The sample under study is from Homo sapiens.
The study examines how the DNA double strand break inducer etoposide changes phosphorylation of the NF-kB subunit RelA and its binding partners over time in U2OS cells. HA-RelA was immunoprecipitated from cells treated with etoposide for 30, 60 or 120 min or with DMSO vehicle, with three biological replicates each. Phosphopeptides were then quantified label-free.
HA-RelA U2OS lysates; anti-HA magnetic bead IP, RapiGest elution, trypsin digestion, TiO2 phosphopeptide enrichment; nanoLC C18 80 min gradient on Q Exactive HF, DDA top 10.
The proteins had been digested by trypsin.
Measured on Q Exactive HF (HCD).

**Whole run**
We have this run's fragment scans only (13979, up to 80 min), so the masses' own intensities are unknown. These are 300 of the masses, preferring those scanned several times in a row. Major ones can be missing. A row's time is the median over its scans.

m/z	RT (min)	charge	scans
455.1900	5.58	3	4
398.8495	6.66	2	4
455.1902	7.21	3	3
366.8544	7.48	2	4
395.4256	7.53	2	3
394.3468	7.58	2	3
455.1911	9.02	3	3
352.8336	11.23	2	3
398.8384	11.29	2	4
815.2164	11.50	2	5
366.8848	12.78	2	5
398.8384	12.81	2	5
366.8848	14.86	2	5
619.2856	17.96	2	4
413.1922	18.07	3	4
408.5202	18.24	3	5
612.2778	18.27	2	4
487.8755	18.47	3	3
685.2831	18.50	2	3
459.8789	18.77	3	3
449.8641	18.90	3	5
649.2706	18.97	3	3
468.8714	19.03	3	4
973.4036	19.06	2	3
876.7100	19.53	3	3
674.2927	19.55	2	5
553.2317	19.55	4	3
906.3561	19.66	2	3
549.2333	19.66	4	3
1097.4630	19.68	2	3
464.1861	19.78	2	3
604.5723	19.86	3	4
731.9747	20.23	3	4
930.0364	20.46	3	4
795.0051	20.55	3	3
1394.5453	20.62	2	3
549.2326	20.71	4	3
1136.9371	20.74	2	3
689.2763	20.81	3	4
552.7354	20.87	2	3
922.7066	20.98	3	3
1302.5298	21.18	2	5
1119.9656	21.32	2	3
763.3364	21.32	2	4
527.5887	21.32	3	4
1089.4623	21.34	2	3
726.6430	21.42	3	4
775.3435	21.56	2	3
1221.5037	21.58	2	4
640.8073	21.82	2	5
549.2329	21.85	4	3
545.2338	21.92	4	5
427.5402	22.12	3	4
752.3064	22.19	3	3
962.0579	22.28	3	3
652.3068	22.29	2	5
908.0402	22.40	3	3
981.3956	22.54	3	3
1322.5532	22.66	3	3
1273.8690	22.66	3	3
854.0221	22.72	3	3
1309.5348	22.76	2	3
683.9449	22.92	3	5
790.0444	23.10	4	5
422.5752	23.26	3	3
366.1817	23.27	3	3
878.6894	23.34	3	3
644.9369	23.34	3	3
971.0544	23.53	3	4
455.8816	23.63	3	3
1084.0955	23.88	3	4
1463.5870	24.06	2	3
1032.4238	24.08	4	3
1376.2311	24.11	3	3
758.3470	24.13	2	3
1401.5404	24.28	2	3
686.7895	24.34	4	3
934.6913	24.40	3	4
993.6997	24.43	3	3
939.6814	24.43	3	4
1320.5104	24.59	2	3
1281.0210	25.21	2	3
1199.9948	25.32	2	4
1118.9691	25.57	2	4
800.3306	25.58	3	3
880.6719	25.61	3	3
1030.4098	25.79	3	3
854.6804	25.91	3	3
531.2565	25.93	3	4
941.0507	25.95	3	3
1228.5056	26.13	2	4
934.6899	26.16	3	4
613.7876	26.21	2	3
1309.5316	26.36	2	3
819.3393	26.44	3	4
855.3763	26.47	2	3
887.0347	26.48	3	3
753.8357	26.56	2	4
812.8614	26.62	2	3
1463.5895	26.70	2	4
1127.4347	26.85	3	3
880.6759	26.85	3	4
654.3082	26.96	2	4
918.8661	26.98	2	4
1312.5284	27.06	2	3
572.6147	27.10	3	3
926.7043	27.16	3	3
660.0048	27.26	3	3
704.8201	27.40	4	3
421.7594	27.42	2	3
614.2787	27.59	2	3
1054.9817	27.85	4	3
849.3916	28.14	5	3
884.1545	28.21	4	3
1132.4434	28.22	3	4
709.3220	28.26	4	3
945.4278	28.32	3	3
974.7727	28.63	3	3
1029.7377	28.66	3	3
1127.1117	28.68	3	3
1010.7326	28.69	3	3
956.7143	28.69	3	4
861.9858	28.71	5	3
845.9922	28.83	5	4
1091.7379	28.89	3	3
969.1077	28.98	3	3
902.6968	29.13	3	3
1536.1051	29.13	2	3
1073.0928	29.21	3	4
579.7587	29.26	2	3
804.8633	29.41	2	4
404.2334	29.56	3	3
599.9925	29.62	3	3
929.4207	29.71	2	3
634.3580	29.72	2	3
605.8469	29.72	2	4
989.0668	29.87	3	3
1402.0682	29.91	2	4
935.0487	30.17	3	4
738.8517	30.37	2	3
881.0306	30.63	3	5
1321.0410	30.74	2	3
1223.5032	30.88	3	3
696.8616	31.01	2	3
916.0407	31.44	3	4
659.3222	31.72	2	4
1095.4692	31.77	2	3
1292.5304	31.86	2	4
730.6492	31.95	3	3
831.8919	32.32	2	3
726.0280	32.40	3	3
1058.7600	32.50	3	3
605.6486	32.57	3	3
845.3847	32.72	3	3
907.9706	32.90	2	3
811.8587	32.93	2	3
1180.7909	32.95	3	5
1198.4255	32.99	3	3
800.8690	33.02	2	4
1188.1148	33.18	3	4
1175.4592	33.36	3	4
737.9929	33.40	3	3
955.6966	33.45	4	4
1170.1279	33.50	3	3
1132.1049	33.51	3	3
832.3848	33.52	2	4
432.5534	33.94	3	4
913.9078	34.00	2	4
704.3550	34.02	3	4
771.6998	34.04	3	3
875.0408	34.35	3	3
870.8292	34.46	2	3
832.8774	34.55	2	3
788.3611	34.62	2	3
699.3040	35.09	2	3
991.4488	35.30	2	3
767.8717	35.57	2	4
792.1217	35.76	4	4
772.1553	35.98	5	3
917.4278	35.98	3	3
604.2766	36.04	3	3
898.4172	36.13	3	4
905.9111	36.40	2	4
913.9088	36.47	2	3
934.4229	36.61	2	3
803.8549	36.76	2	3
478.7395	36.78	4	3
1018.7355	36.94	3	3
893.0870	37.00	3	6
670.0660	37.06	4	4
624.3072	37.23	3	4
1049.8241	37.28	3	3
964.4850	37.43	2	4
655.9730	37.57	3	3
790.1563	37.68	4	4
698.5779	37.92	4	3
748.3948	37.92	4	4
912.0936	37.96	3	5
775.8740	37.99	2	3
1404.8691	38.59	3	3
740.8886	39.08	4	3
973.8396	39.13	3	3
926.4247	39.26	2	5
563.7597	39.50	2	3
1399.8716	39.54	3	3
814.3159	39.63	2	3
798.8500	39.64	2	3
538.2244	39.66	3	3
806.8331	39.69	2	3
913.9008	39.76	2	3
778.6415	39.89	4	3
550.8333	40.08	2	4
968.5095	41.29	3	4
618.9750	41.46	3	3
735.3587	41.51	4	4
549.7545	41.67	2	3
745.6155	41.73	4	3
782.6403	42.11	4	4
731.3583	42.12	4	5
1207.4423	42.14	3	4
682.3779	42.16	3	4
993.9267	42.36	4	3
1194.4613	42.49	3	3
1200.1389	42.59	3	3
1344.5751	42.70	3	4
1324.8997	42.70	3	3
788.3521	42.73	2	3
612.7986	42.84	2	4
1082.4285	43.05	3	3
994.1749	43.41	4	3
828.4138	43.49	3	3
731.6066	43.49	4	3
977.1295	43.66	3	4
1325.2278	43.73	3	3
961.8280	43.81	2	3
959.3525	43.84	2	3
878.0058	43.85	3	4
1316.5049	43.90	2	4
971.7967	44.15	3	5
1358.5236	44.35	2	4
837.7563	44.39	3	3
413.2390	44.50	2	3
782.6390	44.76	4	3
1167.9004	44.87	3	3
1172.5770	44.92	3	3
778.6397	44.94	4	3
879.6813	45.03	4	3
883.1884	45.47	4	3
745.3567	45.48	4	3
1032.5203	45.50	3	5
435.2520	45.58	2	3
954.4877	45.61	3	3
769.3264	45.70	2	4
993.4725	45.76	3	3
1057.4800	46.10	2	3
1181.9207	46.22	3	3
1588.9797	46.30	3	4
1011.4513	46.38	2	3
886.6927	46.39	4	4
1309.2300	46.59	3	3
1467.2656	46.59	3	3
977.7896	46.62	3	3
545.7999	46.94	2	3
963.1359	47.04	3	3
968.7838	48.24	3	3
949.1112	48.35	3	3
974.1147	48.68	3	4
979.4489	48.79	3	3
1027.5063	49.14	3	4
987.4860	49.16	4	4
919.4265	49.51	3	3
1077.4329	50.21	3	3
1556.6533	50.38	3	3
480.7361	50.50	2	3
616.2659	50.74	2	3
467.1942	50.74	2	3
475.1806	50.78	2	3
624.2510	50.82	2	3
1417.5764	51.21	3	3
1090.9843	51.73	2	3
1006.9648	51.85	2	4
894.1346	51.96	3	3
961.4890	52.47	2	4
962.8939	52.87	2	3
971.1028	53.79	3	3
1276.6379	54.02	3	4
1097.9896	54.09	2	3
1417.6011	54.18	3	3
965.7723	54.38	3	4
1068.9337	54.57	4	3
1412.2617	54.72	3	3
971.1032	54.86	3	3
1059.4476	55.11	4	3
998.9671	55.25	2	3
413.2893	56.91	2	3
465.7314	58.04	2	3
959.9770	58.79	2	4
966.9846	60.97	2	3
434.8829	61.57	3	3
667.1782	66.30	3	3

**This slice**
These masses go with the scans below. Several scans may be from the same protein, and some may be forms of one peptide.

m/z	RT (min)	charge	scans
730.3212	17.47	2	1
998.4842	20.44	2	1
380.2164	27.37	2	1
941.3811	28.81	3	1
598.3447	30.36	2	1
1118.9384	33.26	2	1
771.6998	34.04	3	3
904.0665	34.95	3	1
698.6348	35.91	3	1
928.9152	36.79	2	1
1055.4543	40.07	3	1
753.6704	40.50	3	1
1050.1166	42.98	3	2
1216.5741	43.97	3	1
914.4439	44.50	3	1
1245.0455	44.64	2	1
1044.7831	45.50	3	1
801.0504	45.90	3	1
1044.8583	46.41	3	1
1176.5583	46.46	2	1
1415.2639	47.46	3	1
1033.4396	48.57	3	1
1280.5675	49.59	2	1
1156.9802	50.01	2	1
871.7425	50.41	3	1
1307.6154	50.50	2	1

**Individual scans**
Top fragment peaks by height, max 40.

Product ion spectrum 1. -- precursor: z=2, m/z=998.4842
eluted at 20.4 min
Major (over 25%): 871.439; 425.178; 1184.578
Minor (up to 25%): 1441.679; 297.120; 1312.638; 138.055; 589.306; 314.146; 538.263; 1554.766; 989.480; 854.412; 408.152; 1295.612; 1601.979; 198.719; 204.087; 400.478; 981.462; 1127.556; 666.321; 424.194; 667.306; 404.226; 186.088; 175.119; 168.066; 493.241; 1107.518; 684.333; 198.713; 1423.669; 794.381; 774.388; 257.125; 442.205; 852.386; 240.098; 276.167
Fragment annotation: 425.178 [b_4-NH3], 1441.679 [y_12], 314.146 [int QQG], 538.263 [b_5-NH3], 1554.766 [y_13], 989.480 [parent-H2O++], 1295.612 [y_11-H2O], 1127.556 [y_9], 666.321 [b_6-NH3], 424.194 [b_4-H2O], 175.119 [y_1], 1423.669 [y_12-H2O], 257.125 [b_2], 442.205 [b_4], 852.386 [b_8-NH3], 240.098 [b_2-NH3]
Top candidate: QQQGLQDAAFS[Phospho]NLSPRR
Reliability: 15%
Could also be: GAQKGSGSPTHSLSQKS[Phospho]TR isolated at M+2 (15%); GAQKGSGSPTHSLS[Phospho]QKSTR isolated at M+2 (15%); GAQKGSGSPTHS[Phospho]LSQKSTR isolated at M+2 (10%)

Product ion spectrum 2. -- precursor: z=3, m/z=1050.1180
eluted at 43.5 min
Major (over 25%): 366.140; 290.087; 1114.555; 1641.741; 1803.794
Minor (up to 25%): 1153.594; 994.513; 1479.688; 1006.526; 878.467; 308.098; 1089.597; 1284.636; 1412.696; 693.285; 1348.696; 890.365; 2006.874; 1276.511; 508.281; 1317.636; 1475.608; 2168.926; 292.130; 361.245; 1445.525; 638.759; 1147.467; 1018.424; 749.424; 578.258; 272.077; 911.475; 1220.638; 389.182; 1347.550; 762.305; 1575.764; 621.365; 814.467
Fragment annotation: 1153.594 [y_9], 1006.526 [y_8], 878.467 [y_7], 1089.597 [y_9-CH4SO], 1284.636 [y_10], 1412.696 [y_12], 693.285 [b_5], 1348.696 [y_12-CH4SO], 890.365 [b_7-H3PO4], 1276.511 [b_10-H3PO4], 508.281 [y_4], 1475.608 [b_12-H3PO4], 292.130 [int YGA], 361.245 [y_3], 1445.525 [b_11], 638.759 [b_10-H3PO4++], 1147.467 [b_9-H3PO4], 1018.424 [b_8-H3PO4], 749.424 [y_6], 578.258 [b_4], 1220.638 [y_10-CH4SO], 1347.550 [b_11-H3PO4], 762.305 [b_6-H3PO4], 1575.764 [y_13], 621.365 [y_5], 814.467 [y_7-CH4SO]
Top candidate: ERYEDS[Phospho]QQEEAQYGAMFQEQLM[Oxidation]TLK
Reliability: 99%
From: Nuclear mitotic apparatus protein 1 (NUMA1, Q14980)

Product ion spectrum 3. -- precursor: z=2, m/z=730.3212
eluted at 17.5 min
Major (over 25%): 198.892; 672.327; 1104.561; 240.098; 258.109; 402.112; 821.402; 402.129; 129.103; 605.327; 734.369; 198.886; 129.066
Fragment annotation: 1104.561 [y_10-H3PO4], 240.098 [b_2-H2O], 258.109 [b_2], 821.402 [y_7], 129.103 [y_1-H2O], 605.327 [y_5], 734.369 [y_6]
Top candidate: EQLS[Phospho]TSEENSKK
Reliability: 80%
Could also be: EQLST[Phospho]SEENSKK (10%)
Localization is not certain.
From: Alpha-S2-casein (CSN1S2, P02663, Bos taurus), a common contaminant

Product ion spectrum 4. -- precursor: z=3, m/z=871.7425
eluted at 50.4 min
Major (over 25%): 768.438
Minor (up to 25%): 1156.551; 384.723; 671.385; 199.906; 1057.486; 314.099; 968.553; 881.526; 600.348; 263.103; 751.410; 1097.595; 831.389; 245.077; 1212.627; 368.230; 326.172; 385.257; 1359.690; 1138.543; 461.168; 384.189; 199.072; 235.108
Fragment annotation: 768.438 [y_7], 1156.551 [b_11-H3PO4], 384.723 [y_7++], 671.385 [y_6], 1057.486 [b_10-H3PO4], 968.553 [y_9], 881.526 [y_8], 600.348 [y_5], 263.103 [int FD], 751.410 [y_7-NH3], 1097.595 [y_10], 831.389 [b_8-H3PO4], 245.077 [int ED], 1212.627 [y_11], 368.230 [y_3-NH3], 326.172 [int PEV], 385.257 [y_3], 1359.690 [y_12], 384.189 [int PANT], 235.108 [int FD-CO]
Top candidate: VTFGEDLS[Phospho]PEVFDESLPANTPLR
Reliability: 90%
Could also be: VT[Phospho]FGEDLSPEVFDESLPANTPLR (5%)
Localization is not certain.
From: Cell division cycle-associated protein 2 (CDCA2, Q69YH5)

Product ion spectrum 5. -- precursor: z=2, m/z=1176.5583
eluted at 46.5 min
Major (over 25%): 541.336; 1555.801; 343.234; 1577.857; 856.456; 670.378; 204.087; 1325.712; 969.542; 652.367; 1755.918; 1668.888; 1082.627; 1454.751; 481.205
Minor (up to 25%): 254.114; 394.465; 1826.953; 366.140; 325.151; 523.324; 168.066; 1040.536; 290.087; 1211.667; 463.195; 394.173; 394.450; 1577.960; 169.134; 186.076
Fragment annotation: 541.336 [y_5], 1555.801 [y_13], 343.234 [y_3], 856.456 [y_7], 670.378 [y_6], 1325.712 [y_11], 969.542 [y_8], 652.367 [y_6-H2O], 1755.918 [y_15], 1668.888 [y_14], 1082.627 [y_9], 1454.751 [y_12], 1826.953 [y_16], 523.324 [y_5-H2O], 1040.536 [y_19-H3PO4++], 1211.667 [y_10]
Top candidate: SSS[Phospho]PSASLTENELLWEPTPVK
Reliability: 90%
From: Isoform 3 of Histone-lysine N-methyltransferase NSD2 (NSD2, O96028-3)

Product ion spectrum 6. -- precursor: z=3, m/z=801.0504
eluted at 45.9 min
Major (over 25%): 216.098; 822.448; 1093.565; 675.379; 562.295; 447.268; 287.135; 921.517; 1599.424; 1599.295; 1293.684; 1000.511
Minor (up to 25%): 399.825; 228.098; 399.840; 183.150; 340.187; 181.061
Fragment annotation: 216.098 [b_2], 822.448 [y_7], 1093.565 [y_10], 675.379 [y_6], 562.295 [y_5], 447.268 [y_4], 287.135 [b_3], 921.517 [y_8], 1293.684 [y_12], 340.187 [int PLE]
Top candidate: SQAPLES[Phospho]SLDSLGDVFLDSGRK
Reliability: 50%
Could also be: SQAPLESS[Phospho]LDSLGDVFLDSGRK (40%)
Localization is not certain.
From: Nuclear mitotic apparatus protein 1 (NUMA1, Q14980)

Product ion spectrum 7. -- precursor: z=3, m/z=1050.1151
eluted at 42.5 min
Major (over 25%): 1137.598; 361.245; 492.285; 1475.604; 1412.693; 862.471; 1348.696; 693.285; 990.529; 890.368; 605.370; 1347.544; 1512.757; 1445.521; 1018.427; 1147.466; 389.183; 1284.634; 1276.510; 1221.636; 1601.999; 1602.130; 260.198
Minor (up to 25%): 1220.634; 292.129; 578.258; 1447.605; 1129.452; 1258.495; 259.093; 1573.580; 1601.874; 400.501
Same precursor as scan 2. A modification may sit on another residue here, which would move the fragments between the two sites. Shared peaks include that scan's b_4, b_5, b_11, y_3, y_10 and y_12.
Fragment annotation: 1137.598 [y_9], 361.245 [y_3], 492.285 [y_4], 1475.604 [b_12-H3PO4], 1412.693 [y_12], 862.471 [y_7], 1348.696 [y_12-CH4SO], 693.285 [b_5], 990.529 [y_8], 890.368 [b_7-H3PO4], 605.370 [y_5], 1347.544 [b_11-H3PO4], 1445.521 [b_11], 1018.427 [b_8-H3PO4], 1147.466 [b_9-H3PO4], 1284.634 [y_10], 1276.510 [b_10-H3PO4], 1221.636 [y_10-CH4SO isotope], 260.198 [y_2], 1220.634 [y_10-CH4SO], 292.129 [int QY], 578.258 [b_4], 259.093 [int EE], 1573.580 [b_12]
Top candidate: ERYEDS[Phospho]QQEEAQYGAM[Oxidation]FQEQLMTLK
Reliability: 99%
From: Nuclear mitotic apparatus protein 1 (NUMA1, Q14980)

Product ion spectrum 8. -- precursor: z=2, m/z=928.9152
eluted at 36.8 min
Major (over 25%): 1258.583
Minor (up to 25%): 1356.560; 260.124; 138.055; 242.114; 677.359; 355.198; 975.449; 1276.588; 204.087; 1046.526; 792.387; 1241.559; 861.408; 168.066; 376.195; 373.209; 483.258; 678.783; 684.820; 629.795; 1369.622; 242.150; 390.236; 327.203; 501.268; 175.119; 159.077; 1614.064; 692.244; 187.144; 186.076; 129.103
Fragment annotation: 1258.583 [y_11-H3PO4], 1356.560 [y_11], 260.124 [b_3], 242.114 [b_3-H2O], 677.359 [y_6], 355.198 [b_4-H2O], 975.449 [y_9-H3PO4], 792.387 [y_7], 861.408 [y_8-H3PO4], 376.195 [y_3], 373.209 [b_4], 483.258 [b_5-H2O], 678.783 [y_11++], 629.795 [y_11-H3PO4++], 242.150 [int LQ], 501.268 [b_5], 175.119 [y_1], 159.077 [b_2]
Top candidate: TGTLQPWNS[Phospho]DSTLNSR
Reliability: 99%
From: Rac GTPase-activating protein 1 (RACGAP1, Q9H0H5)

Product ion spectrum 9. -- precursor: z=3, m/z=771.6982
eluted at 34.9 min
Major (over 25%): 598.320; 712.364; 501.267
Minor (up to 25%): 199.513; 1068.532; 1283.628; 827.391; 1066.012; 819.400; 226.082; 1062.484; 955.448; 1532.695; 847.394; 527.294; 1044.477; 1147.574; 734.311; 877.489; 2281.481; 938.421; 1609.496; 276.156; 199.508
Fragment annotation: 598.320 [y_5], 712.364 [y_6], 501.267 [y_4], 1068.532 [y_9], 1283.628 [y_11], 827.391 [y_7], 819.400 [b_7-H3PO4], 955.448 [y_8], 1147.574 [b_10-H3PO4], 938.421 [y_8-NH3], 276.156 [y_2]
Top candidate: LS[Phospho]QLEEHLSQLQDNPPQEK
Reliability: 98%
From: Nuclear mitotic apparatus protein 1 (NUMA1, Q14980)

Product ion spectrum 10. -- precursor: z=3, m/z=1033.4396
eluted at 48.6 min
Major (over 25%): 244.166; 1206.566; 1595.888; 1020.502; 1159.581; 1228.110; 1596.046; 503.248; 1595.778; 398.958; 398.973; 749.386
Fragment annotation: 244.166 [y_2], 1206.566 [y_12], 1020.502 [y_10], 503.248 [y_5], 749.386 [y_7]
Top candidate: ESGY[Phospho]YSSPEPSESGELLDAGDVFVSGDPK
Reliability: 25%
Could also be: ESGYY[Phospho]SSPEPSESGELLDAGDVFVSGDPK (25%); ESGYYSS[Phospho]PEPSESGELLDAGDVFVSGDPK (5%)
Localization is not certain.
From: NUAK family SNF1-like kinase 2 (NUAK2, Q9H093), if the peptide is right

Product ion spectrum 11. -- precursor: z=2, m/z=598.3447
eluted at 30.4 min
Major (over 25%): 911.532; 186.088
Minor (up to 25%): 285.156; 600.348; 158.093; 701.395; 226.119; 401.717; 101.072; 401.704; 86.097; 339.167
Fragment annotation: 911.532 [y_8], 186.088 [b_2], 285.156 [b_3], 600.348 [y_5], 158.093 [a_2], 701.395 [y_6], 86.097 [imm(L/I)]
Top candidate: NAVPITPTLNR
Reliability: 90%
From: Alpha-S2-casein (CSN1S2, P02663, Bos taurus), a common contaminant

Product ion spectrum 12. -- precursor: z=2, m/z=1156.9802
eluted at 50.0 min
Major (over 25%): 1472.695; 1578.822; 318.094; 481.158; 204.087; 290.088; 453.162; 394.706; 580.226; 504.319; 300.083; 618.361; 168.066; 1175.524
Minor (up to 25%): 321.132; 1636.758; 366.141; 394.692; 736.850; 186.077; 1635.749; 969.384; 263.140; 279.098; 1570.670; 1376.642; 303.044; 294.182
Fragment annotation: 1472.695 [y_13-H3PO4], 318.094 [b_3], 481.158 [b_4], 453.162 [a_4], 580.226 [b_5], 504.319 [y_4], 300.083 [b_3-H2O], 618.361 [y_5], 1175.524 [y_10-H3PO4], 1636.758 [y_14-H3PO4 isotope], 736.850 [y_13-H3PO4++], 1635.749 [y_14-H3PO4], 263.140 [int YV], 279.098 [int DY], 1570.670 [y_13], 294.182 [y_2]
Top candidate: DSDYVYPSLES[Phospho]DEDNPIFK
Reliability: 80%
Could also be: DSDYVYPS[Phospho]LESDEDNPIFK (5%)
Localization is not certain.
From: Lysine-specific demethylase PHF2 (PHF2, O75151)

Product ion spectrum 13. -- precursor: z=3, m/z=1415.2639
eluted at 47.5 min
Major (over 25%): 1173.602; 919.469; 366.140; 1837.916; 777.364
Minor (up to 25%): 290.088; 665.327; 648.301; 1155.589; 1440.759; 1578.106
Fragment annotation: 1173.602 [y_11], 919.469 [y_18++], 1837.916 [y_18], 777.364 [y_7], 1155.589 [y_11-H2O], 1440.759 [y_14]
Top candidate: TEC[Carbamidomethyl]ESGTTS[Phospho]WESDDEEQGPTVPADNGPIPSLVGDDTLEK isolated at M+1
Reliability: 15%
Could also be: TEC[Carbamidomethyl]ESGTTSWES[Phospho]DDEEQGPTVPADNGPIPSLVGDDTLEK isolated at M+1 (10%); TEC[Carbamidomethyl]ES[Phospho]GTTSWESDDEEQGPTVPADNGPIPSLVGDDTLEK isolated at M+1 (10%); TEC[Carbamidomethyl]ESGTT[Phospho]SWESDDEEQGPTVPADNGPIPSLVGDDTLEK isolated at M+1 (5%)
Localization is not certain.
From: Polycomb group protein ASXL1 (ASXL1, Q8IXJ9), if the peptide is right

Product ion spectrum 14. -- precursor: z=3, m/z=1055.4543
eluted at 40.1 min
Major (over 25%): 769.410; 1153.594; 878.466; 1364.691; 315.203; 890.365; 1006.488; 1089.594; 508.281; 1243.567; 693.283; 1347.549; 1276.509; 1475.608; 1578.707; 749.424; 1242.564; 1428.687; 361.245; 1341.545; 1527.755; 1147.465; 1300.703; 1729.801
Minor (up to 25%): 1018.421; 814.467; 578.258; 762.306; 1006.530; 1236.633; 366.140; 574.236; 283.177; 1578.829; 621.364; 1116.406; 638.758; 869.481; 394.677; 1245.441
Compared with scan 2, this peptide measures about 16.01 Da heavier. Shared peaks include that scan's b_5, y_3, y_4, y_5, y_6, y_7, y_8 and y_9. Shifted by that mass: scan 2's y_12 to 1428.687.
Fragment annotation: 1153.594 [y_9], 878.466 [y_7], 1364.691 [y_12-CH4SO], 890.365 [b_7-H3PO4], 1089.594 [y_9-CH4SO], 508.281 [y_4], 693.283 [b_5], 1347.549 [b_11-H3PO4], 1276.509 [b_10-H3PO4], 1475.608 [b_12-H3PO4], 749.424 [y_6], 1428.687 [y_12], 361.245 [y_3], 1527.755 [y_13-CH4SO], 1147.465 [b_9-H3PO4], 1018.421 [b_8-H3PO4], 814.467 [y_7-CH4SO], 578.258 [b_4], 762.306 [b_6-H3PO4], 1006.530 [y_8], 1236.633 [y_10-CH4SO], 574.236 [b_9-H3PO4++], 621.364 [y_5], 1116.406 [b_8], 638.758 [b_10-H3PO4++], 1245.441 [b_9]
Top candidate: ERYEDS[Phospho]QQEEAQYGAM[Oxidation]FQEQLM[Oxidation]TLK
Reliability: 90%
From: Nuclear mitotic apparatus protein 1 (NUMA1, Q14980)

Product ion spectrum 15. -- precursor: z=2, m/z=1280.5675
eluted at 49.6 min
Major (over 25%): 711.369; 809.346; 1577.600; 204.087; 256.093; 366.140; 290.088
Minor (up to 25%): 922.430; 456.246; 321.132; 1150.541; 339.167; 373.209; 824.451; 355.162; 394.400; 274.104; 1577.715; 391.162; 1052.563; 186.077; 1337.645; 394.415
Fragment annotation: 711.369 [y_7-H3PO4], 809.346 [y_7], 256.093 [b_3-H2O], 922.430 [y_8], 456.246 [y_4-H3PO4], 1150.541 [y_10], 373.209 [y_3], 824.451 [y_8-H3PO4], 355.162 [b_4-H2O], 274.104 [b_3], 391.162 [int FQD], 1052.563 [y_10-H3PO4]
Top candidate: DASVFQDESNMSVLDIPSAT[Phospho]PEK
Reliability: 85%
From: Transcription initiation factor TFIID subunit 1 (TAF1, P21675)

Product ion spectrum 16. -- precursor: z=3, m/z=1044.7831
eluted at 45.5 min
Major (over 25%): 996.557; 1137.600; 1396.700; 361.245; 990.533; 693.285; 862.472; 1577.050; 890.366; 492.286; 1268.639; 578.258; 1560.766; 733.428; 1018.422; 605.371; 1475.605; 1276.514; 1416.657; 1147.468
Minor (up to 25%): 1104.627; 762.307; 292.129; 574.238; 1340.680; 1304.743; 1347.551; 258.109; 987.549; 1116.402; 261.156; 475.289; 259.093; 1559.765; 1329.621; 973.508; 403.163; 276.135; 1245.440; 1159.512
Compared with scan 7, the neutral mass is about 16.00 Da lighter. Shared peaks include that scan's b_4, b_5, y_3, y_4, y_5, y_7, y_8 and y_9. Shifted by that mass: scan 7's y_10 to 1268.639, y_12 to 1396.700.
Fragment annotation: 1137.600 [y_9], 1396.700 [y_12], 361.245 [y_3], 990.533 [y_8], 693.285 [b_5], 862.472 [y_7], 890.366 [b_7-H3PO4], 492.286 [y_4], 1268.639 [y_10], 578.258 [b_4], 1560.766 [y_13 isotope], 733.428 [y_6], 1018.422 [b_8-H3PO4], 605.371 [y_5], 1475.605 [b_12-H3PO4], 1276.514 [b_10-H3PO4], 1147.468 [b_9-H3PO4], 762.307 [b_6-H3PO4], 292.129 [int QY], 574.238 [b_9-H3PO4++], 1347.551 [b_11-H3PO4], 258.109 [int QE], 1116.402 [b_8], 259.093 [int EE], 1559.765 [y_13], 973.508 [y_8-NH3], 276.135 [int FQ], 1245.440 [b_9]
Top candidate: ERYEDS[Phospho]QQEEAQYGAMFQEQLMTLK
Reliability: 99%
From: Nuclear mitotic apparatus protein 1 (NUMA1, Q14980)

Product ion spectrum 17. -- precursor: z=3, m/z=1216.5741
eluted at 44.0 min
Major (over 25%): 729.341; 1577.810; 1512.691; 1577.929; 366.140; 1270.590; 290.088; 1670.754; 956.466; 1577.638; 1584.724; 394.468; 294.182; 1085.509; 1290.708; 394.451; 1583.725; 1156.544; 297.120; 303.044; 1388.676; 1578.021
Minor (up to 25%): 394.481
Fragment annotation: 729.341 [y_5], 1512.691 [y_13], 1270.590 [y_10], 1670.754 [y_15], 956.466 [y_7], 1584.724 [y_14 isotope], 294.182 [y_2], 1085.509 [y_8], 1290.708 [b_13-H3PO4], 1583.725 [y_14], 1156.544 [y_9], 1388.676 [b_13]
Top candidate: VASDS[Phospho]PKPALTLQQGQEFSAGGQNAENLC[Carbamidomethyl]QFFK
Reliability: 65%
Could also be: VAS[Phospho]DSPKPALTLQQGQEFSAGGQNAENLC[Carbamidomethyl]QFFK (15%); VASDSPKPALT[Phospho]LQQGQEFSAGGQNAENLC[Carbamidomethyl]QFFK (10%)
Localization is not certain.
From: Cell division cycle-associated protein 2 (CDCA2, Q69YH5)

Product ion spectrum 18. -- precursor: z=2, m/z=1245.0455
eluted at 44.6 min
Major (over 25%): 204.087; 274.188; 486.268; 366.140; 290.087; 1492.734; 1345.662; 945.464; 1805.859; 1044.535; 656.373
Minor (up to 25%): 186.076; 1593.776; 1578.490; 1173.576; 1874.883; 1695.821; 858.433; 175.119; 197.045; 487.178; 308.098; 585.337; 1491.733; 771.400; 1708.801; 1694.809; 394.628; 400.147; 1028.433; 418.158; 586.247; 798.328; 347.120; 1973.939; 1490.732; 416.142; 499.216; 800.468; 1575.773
Fragment annotation: 274.188 [y_2], 486.268 [y_4], 1492.734 [y_14], 1345.662 [y_13], 945.464 [y_9], 1805.859 [y_17], 1044.535 [y_10], 656.373 [y_6], 1593.776 [y_15], 1173.576 [y_11], 1874.883 [y_18-H3PO4], 858.433 [y_8], 175.119 [y_1], 585.337 [y_5], 771.400 [y_7], 1708.801 [y_16], 400.147 [b_5-H2O], 418.158 [b_5], 586.247 [b_7-H3PO4], 798.328 [b_9-H3PO4], 347.120 [b_4], 1973.939 [y_19-H3PO4], 499.216 [b_6-H2O], 1575.773 [y_15-H2O]
Top candidate: GSSDAVS[Phospho]PDTFTAEVSSDAVPDVR
Reliability: 99%
From: Cell division cycle-associated protein 2 (CDCA2, Q69YH5)

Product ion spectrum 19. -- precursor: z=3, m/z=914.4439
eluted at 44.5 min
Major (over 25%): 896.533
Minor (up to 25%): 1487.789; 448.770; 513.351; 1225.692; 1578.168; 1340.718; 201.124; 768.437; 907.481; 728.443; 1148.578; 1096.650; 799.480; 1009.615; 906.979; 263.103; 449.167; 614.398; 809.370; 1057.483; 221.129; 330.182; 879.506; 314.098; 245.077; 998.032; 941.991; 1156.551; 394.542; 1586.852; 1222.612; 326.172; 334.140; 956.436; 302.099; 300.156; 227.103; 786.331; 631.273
Against scan 4, the neutral mass is about 128.10 Da heavier. Moved by the same mass, divided by the ion's charge: scan 4's y_3 to 513.351 (y_4 here), y_5 to 728.443 (y_6 here), y_6 to 799.480 (y_7 here), y_7 to 896.533 (y_8 here), y_7++ to 448.770 (y_8++ here).
Fragment annotation: 896.533 [y_8], 1487.789 [y_13], 448.770 [y_8++], 513.351 [y_4], 1225.692 [y_11], 1340.718 [y_12], 201.124 [b_2], 907.481 [y_16++ isotope], 728.443 [y_6], 1148.578 [y_21-H3PO4++], 1096.650 [y_10], 799.480 [y_7], 1009.615 [y_9], 906.979 [y_16++], 263.103 [int FD], 449.167 [int FGED], 614.398 [y_5], 1057.483 [b_10-H3PO4], 330.182 [b_3-H2O], 879.506 [y_8-NH3], 245.077 [int ED], 998.032 [y_18-H3PO4++], 1156.551 [b_11-H3PO4], 1586.852 [y_14], 326.172 [int PEV], 334.140 [int FGE], 302.099 [int GED], 227.103 [int PE], 631.273 [b_6-H2O]
Top candidate: VTFGEDLS[Phospho]PEVFDESLPANTPLRK
Reliability: 99%
From: Cell division cycle-associated protein 2 (CDCA2, Q69YH5)

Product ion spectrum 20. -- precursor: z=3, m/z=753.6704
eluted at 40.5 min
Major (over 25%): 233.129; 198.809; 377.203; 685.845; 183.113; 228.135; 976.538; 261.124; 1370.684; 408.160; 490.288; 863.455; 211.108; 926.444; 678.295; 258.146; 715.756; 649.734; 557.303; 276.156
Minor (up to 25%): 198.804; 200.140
Fragment annotation: 233.129 [int PY-CO], 377.203 [y_3], 685.845 [y_11++], 228.135 [b_2], 976.538 [y_8], 261.124 [int PY], 1370.684 [y_11], 408.160 [int PYM[Oxidation]], 490.288 [y_4], 863.455 [y_7], 211.108 [b_2-NH3], 258.146 [y_2-H2O], 557.303 [y_9++], 276.156 [y_2], 200.140 [a_2]
Top candidate: INPYM[Oxidation]SS[Phospho]PC[Carbamidomethyl]HIEMILTEK
Reliability: 70%
Could also be: INPYM[Oxidation]S[Phospho]SPC[Carbamidomethyl]HIEMILTEK (10%); INPY[Phospho]M[Oxidation]SSPC[Carbamidomethyl]HIEMILTEK (10%)
Localization is not certain.
From: Large ribosomal subunit protein uL22 (RPL17, P18621)

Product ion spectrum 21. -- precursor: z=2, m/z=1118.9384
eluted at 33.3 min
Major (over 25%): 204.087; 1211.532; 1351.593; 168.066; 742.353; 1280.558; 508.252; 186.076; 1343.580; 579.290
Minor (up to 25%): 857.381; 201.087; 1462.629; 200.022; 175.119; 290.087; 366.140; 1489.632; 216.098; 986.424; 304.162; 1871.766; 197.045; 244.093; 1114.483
Fragment annotation: 1211.532 [y_10], 1351.593 [y_12-H3PO4], 742.353 [y_6], 1280.558 [y_11-H3PO4], 508.252 [y_4], 579.290 [y_5], 857.381 [y_7], 201.087 [b_2], 175.119 [y_1], 216.098 [int NT], 986.424 [y_8], 304.162 [y_2], 244.093 [int EN], 1114.483 [y_9]
Top candidate: AEENTDQAS[Phospho]PQEDYAGFER
Reliability: 99%
From: Midasin (MDN1, Q9NU22)

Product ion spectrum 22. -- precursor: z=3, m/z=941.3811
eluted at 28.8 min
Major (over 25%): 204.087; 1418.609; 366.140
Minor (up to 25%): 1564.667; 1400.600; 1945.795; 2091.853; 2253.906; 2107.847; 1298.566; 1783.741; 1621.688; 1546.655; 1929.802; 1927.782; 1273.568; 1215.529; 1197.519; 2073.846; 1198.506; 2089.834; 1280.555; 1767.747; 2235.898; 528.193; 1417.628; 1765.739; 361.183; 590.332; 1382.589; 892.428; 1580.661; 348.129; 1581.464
Fragment annotation: none made
Top candidate: unassigned

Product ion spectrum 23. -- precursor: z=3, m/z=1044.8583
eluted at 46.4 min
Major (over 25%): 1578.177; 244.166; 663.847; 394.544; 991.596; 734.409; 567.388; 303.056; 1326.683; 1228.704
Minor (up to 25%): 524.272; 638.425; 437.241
Fragment annotation: 244.166 [y_2], 663.847 [y_13++], 991.596 [y_10], 567.388 [y_5], 1326.683 [y_13], 1228.704 [y_13-H3PO4], 524.272 [int PPELS], 638.425 [y_6], 437.241 [int PPEL]
Top candidate: VSASAEGVQEDPPELSPIPAS[Phospho]PGQAAPLLPK
Reliability: 60%
From: NUAK family SNF1-like kinase 2 (NUAK2, Q9H093), if the peptide is right

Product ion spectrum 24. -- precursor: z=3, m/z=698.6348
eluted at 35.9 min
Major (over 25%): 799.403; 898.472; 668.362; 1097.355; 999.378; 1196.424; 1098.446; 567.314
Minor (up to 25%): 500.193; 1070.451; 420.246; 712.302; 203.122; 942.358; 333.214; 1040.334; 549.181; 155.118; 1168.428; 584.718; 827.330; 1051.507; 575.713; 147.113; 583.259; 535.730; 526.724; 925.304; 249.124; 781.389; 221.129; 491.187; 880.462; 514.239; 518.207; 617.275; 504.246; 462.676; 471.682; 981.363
Fragment annotation: 799.403 [y_7], 898.472 [y_8], 668.362 [y_6], 1097.355 [b_10], 999.378 [b_10-H3PO4], 1196.424 [b_11], 1098.446 [b_11-H3PO4], 567.314 [y_5], 500.193 [b_10-H3PO4++], 420.246 [y_4], 712.302 [b_7-H3PO4], 942.358 [b_9-H3PO4], 333.214 [y_3], 1040.334 [b_9], 549.181 [b_10++], 1168.428 [a_11], 827.330 [b_8-H3PO4], 147.113 [y_1], 583.259 [b_6-H3PO4], 925.304 [b_8], 249.124 [int TF], 781.389 [y_7-H2O], 221.129 [int TF-CO], 880.462 [y_8-H2O], 514.239 [b_5], 471.682 [b_9-H3PO4++]
Top candidate: AGDRNS[Phospho]EDDGVVMTFSSVK
Reliability: 99%
From: Protein AATF (AATF, Q9NY61)

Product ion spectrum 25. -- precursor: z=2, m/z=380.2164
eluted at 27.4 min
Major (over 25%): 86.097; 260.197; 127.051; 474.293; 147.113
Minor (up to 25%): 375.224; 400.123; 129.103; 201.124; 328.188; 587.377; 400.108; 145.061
Fragment annotation: 86.097 [imm(L/I)], 260.197 [y_2], 474.293 [y_4], 147.113 [y_1], 375.224 [y_3], 129.103 [y_1-H2O], 328.188 [int DIV], 587.377 [y_5], 145.061 [a_2]
Top candidate: GDIVDIK
Reliability: 95%
From: Large ribosomal subunit protein eL21 (RPL21, P46778)

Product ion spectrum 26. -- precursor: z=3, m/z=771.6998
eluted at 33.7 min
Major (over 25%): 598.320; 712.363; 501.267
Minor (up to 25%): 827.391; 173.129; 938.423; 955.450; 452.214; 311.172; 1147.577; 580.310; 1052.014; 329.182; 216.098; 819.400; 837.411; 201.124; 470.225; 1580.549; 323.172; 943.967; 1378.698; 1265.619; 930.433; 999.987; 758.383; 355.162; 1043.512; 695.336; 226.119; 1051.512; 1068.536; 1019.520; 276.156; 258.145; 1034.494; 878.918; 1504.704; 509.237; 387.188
The same precursor as scan 9. A modification may sit on another residue here, which would move the fragments between the two sites. Recurring here: scan 9's y_2, y_4, y_5, y_6, y_7, y_8 and y_9.
Fragment annotation: 598.320 [y_5], 712.363 [y_6], 501.267 [y_4], 827.391 [y_7], 173.129 [a_2], 938.423 [y_8-NH3], 955.450 [y_8], 452.214 [int PPQE], 311.172 [b_3-H2O], 1147.577 [b_10-H3PO4], 580.310 [y_5-H2O], 329.182 [b_3], 216.098 [int SQ], 819.400 [b_7-H2O], 837.411 [b_7], 201.124 [b_2], 323.172 [int PPQ], 943.967 [y_16-H3PO4++], 1378.698 [y_12-H3PO4], 1265.619 [y_11-H3PO4], 758.383 [y_13-H3PO4++], 355.162 [int PQE], 695.336 [y_6-NH3], 226.119 [int PQ], 1051.512 [y_9-NH3], 1068.536 [y_9], 1019.520 [b_9-H3PO4], 276.156 [y_2], 258.145 [y_2-H2O], 509.237 [int LEEH], 387.188 [y_3-NH3]
Top candidate: LSQLEEHLS[Phospho]QLQDNPPQEK
Reliability: 99%
From: Nuclear mitotic apparatus protein 1 (NUMA1, Q14980)

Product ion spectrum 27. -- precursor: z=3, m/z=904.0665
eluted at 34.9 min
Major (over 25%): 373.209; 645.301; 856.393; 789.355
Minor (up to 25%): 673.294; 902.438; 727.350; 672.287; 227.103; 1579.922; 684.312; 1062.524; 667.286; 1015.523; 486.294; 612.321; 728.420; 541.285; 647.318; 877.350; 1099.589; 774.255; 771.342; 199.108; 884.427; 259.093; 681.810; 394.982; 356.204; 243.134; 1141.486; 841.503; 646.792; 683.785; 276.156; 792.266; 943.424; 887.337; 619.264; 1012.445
Fragment annotation: 373.209 [y_3], 856.393 [b_8], 727.350 [b_7], 227.103 [int PE], 486.294 [y_4], 612.321 [b_6], 728.420 [y_6], 541.285 [b_5], 1099.589 [y_9], 199.108 [int PE-CO], 259.093 [int EE], 356.204 [b_3], 243.134 [int EI], 1141.486 [b_11-H3PO4], 841.503 [y_7], 276.156 [y_2], 943.424 [b_9], 1012.445 [b_10-H3PO4]
Top candidate: RAQGQADESS[Phospho]ENEEEEIELIPEK
Reliability: 90%
Could also be: RAQGQADES[Phospho]SENEEEEIELIPEK (5%)
Localization is not certain.
From: Jerky protein homolog-like (JRKL, Q9Y4A0)

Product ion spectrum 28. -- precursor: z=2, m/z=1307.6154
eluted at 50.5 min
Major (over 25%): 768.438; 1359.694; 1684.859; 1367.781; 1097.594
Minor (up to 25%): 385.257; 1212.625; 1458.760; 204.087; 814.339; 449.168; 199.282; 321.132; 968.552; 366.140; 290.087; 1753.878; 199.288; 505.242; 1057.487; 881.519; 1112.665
Fragment annotation: 768.438 [y_7], 1359.694 [y_12], 1684.859 [y_15], 1097.594 [y_10], 385.257 [y_3], 1212.625 [y_11], 1458.760 [y_13], 449.168 [int FGED], 968.552 [y_9], 1753.878 [y_16-H3PO4], 1057.487 [b_10-H3PO4], 881.519 [y_8]
Top candidate: VTFGEDLS[Phospho]PEVFDESLPANTPLR isolated at M+1
Reliability: 85%
From: Cell division cycle-associated protein 2 (CDCA2, Q69YH5)

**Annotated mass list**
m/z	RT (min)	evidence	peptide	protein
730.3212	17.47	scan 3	EQLS[Phospho]TSEENSKK (site uncertain)	CSN1S2 of Bos taurus, a contaminant
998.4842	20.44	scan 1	QQQGLQDAAFS[Phospho]NLSPRR (only a guess)	-
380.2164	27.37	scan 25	GDIVDIK	RPL21
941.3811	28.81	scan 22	unassigned	-
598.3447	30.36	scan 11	NAVPITPTLNR	CSN1S2 of Bos taurus, a contaminant
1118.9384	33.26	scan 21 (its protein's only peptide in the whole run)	AEENTDQAS[Phospho]PQEDYAGFER	MDN1 (rests on one peptide)
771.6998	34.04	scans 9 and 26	LSQLEEHLS[Phospho]QLQDNPPQEK	NUMA1
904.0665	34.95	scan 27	RAQGQADESS[Phospho]ENEEEEIELIPEK (site uncertain)	JRKL
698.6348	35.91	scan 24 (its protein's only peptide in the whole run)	AGDRNS[Phospho]EDDGVVMTFSSVK	AATF (rests on one peptide)
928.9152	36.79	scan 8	TGTLQPWNS[Phospho]DSTLNSR	RACGAP1
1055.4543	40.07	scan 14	ERYEDS[Phospho]QQEEAQYGAM[Oxidation]FQEQLM[Oxidation]TLK	NUMA1
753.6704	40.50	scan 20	INPYM[Oxidation]SS[Phospho]PC[Carbamidomethyl]HIEMILTEK (site uncertain)	RPL17
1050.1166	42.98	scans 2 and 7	ERYEDS[Phospho]QQEEAQYGAMFQEQLM[Oxidation]TLK	NUMA1
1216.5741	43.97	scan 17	VASDS[Phospho]PKPALTLQQGQEFSAGGQNAENLC[Carbamidomethyl]QFFK (site uncertain)	CDCA2
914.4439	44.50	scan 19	VTFGEDLS[Phospho]PEVFDESLPANTPLRK	CDCA2
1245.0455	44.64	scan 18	GSSDAVS[Phospho]PDTFTAEVSSDAVPDVR	CDCA2
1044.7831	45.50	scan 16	ERYEDS[Phospho]QQEEAQYGAMFQEQLMTLK	NUMA1
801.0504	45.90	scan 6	SQAPLES[Phospho]SLDSLGDVFLDSGRK (site uncertain)	NUMA1
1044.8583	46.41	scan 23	VSASAEGVQEDPPELSPIPAS[Phospho]PGQAAPLLPK (uncertain)	NUAK2, if the peptide is right
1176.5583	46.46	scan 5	SSS[Phospho]PSASLTENELLWEPTPVK	NSD2
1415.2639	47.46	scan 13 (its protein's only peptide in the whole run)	TEC[Carbamidomethyl]ESGTTS[Phospho]WESDDEEQGPTVPADNGPIPSLVGDDTLEK isolated at M+1 (only a guess)	ASXL1, if the peptide is right (rests on one peptide)
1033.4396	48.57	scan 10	ESGY[Phospho]YSSPEPSESGELLDAGDVFVSGDPK (only a guess)	NUAK2, if the peptide is right
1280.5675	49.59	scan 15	DASVFQDESNMSVLDIPSAT[Phospho]PEK	TAF1
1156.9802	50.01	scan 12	DSDYVYPSLES[Phospho]DEDNPIFK (site uncertain)	PHF2
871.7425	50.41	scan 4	VTFGEDLS[Phospho]PEVFDESLPANTPLR (site uncertain)	CDCA2
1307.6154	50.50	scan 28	VTFGEDLS[Phospho]PEVFDESLPANTPLR isolated at M+1	CDCA2

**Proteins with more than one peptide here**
- Scans 2, 6, 7, 9, 14, 16 and 26: 3 peptides of Nuclear mitotic apparatus protein 1 (NUMA1, Q14980). These scans cover residues 387-405, 815-839 and 1782-1803 of its 2115 residues.
- Scans 3 and 11: 2 peptides of Alpha-S2-casein (CSN1S2, P02663, Bos taurus), a common contaminant. These scans cover residues 130-152 of its 222 residues.
- Scans 4, 17, 18, 19 and 28: 4 peptides of Cell division cycle-associated protein 2 (CDCA2, Q69YH5). These scans cover residues 285-308, 393-416 and 722-754 of its 1023 residues.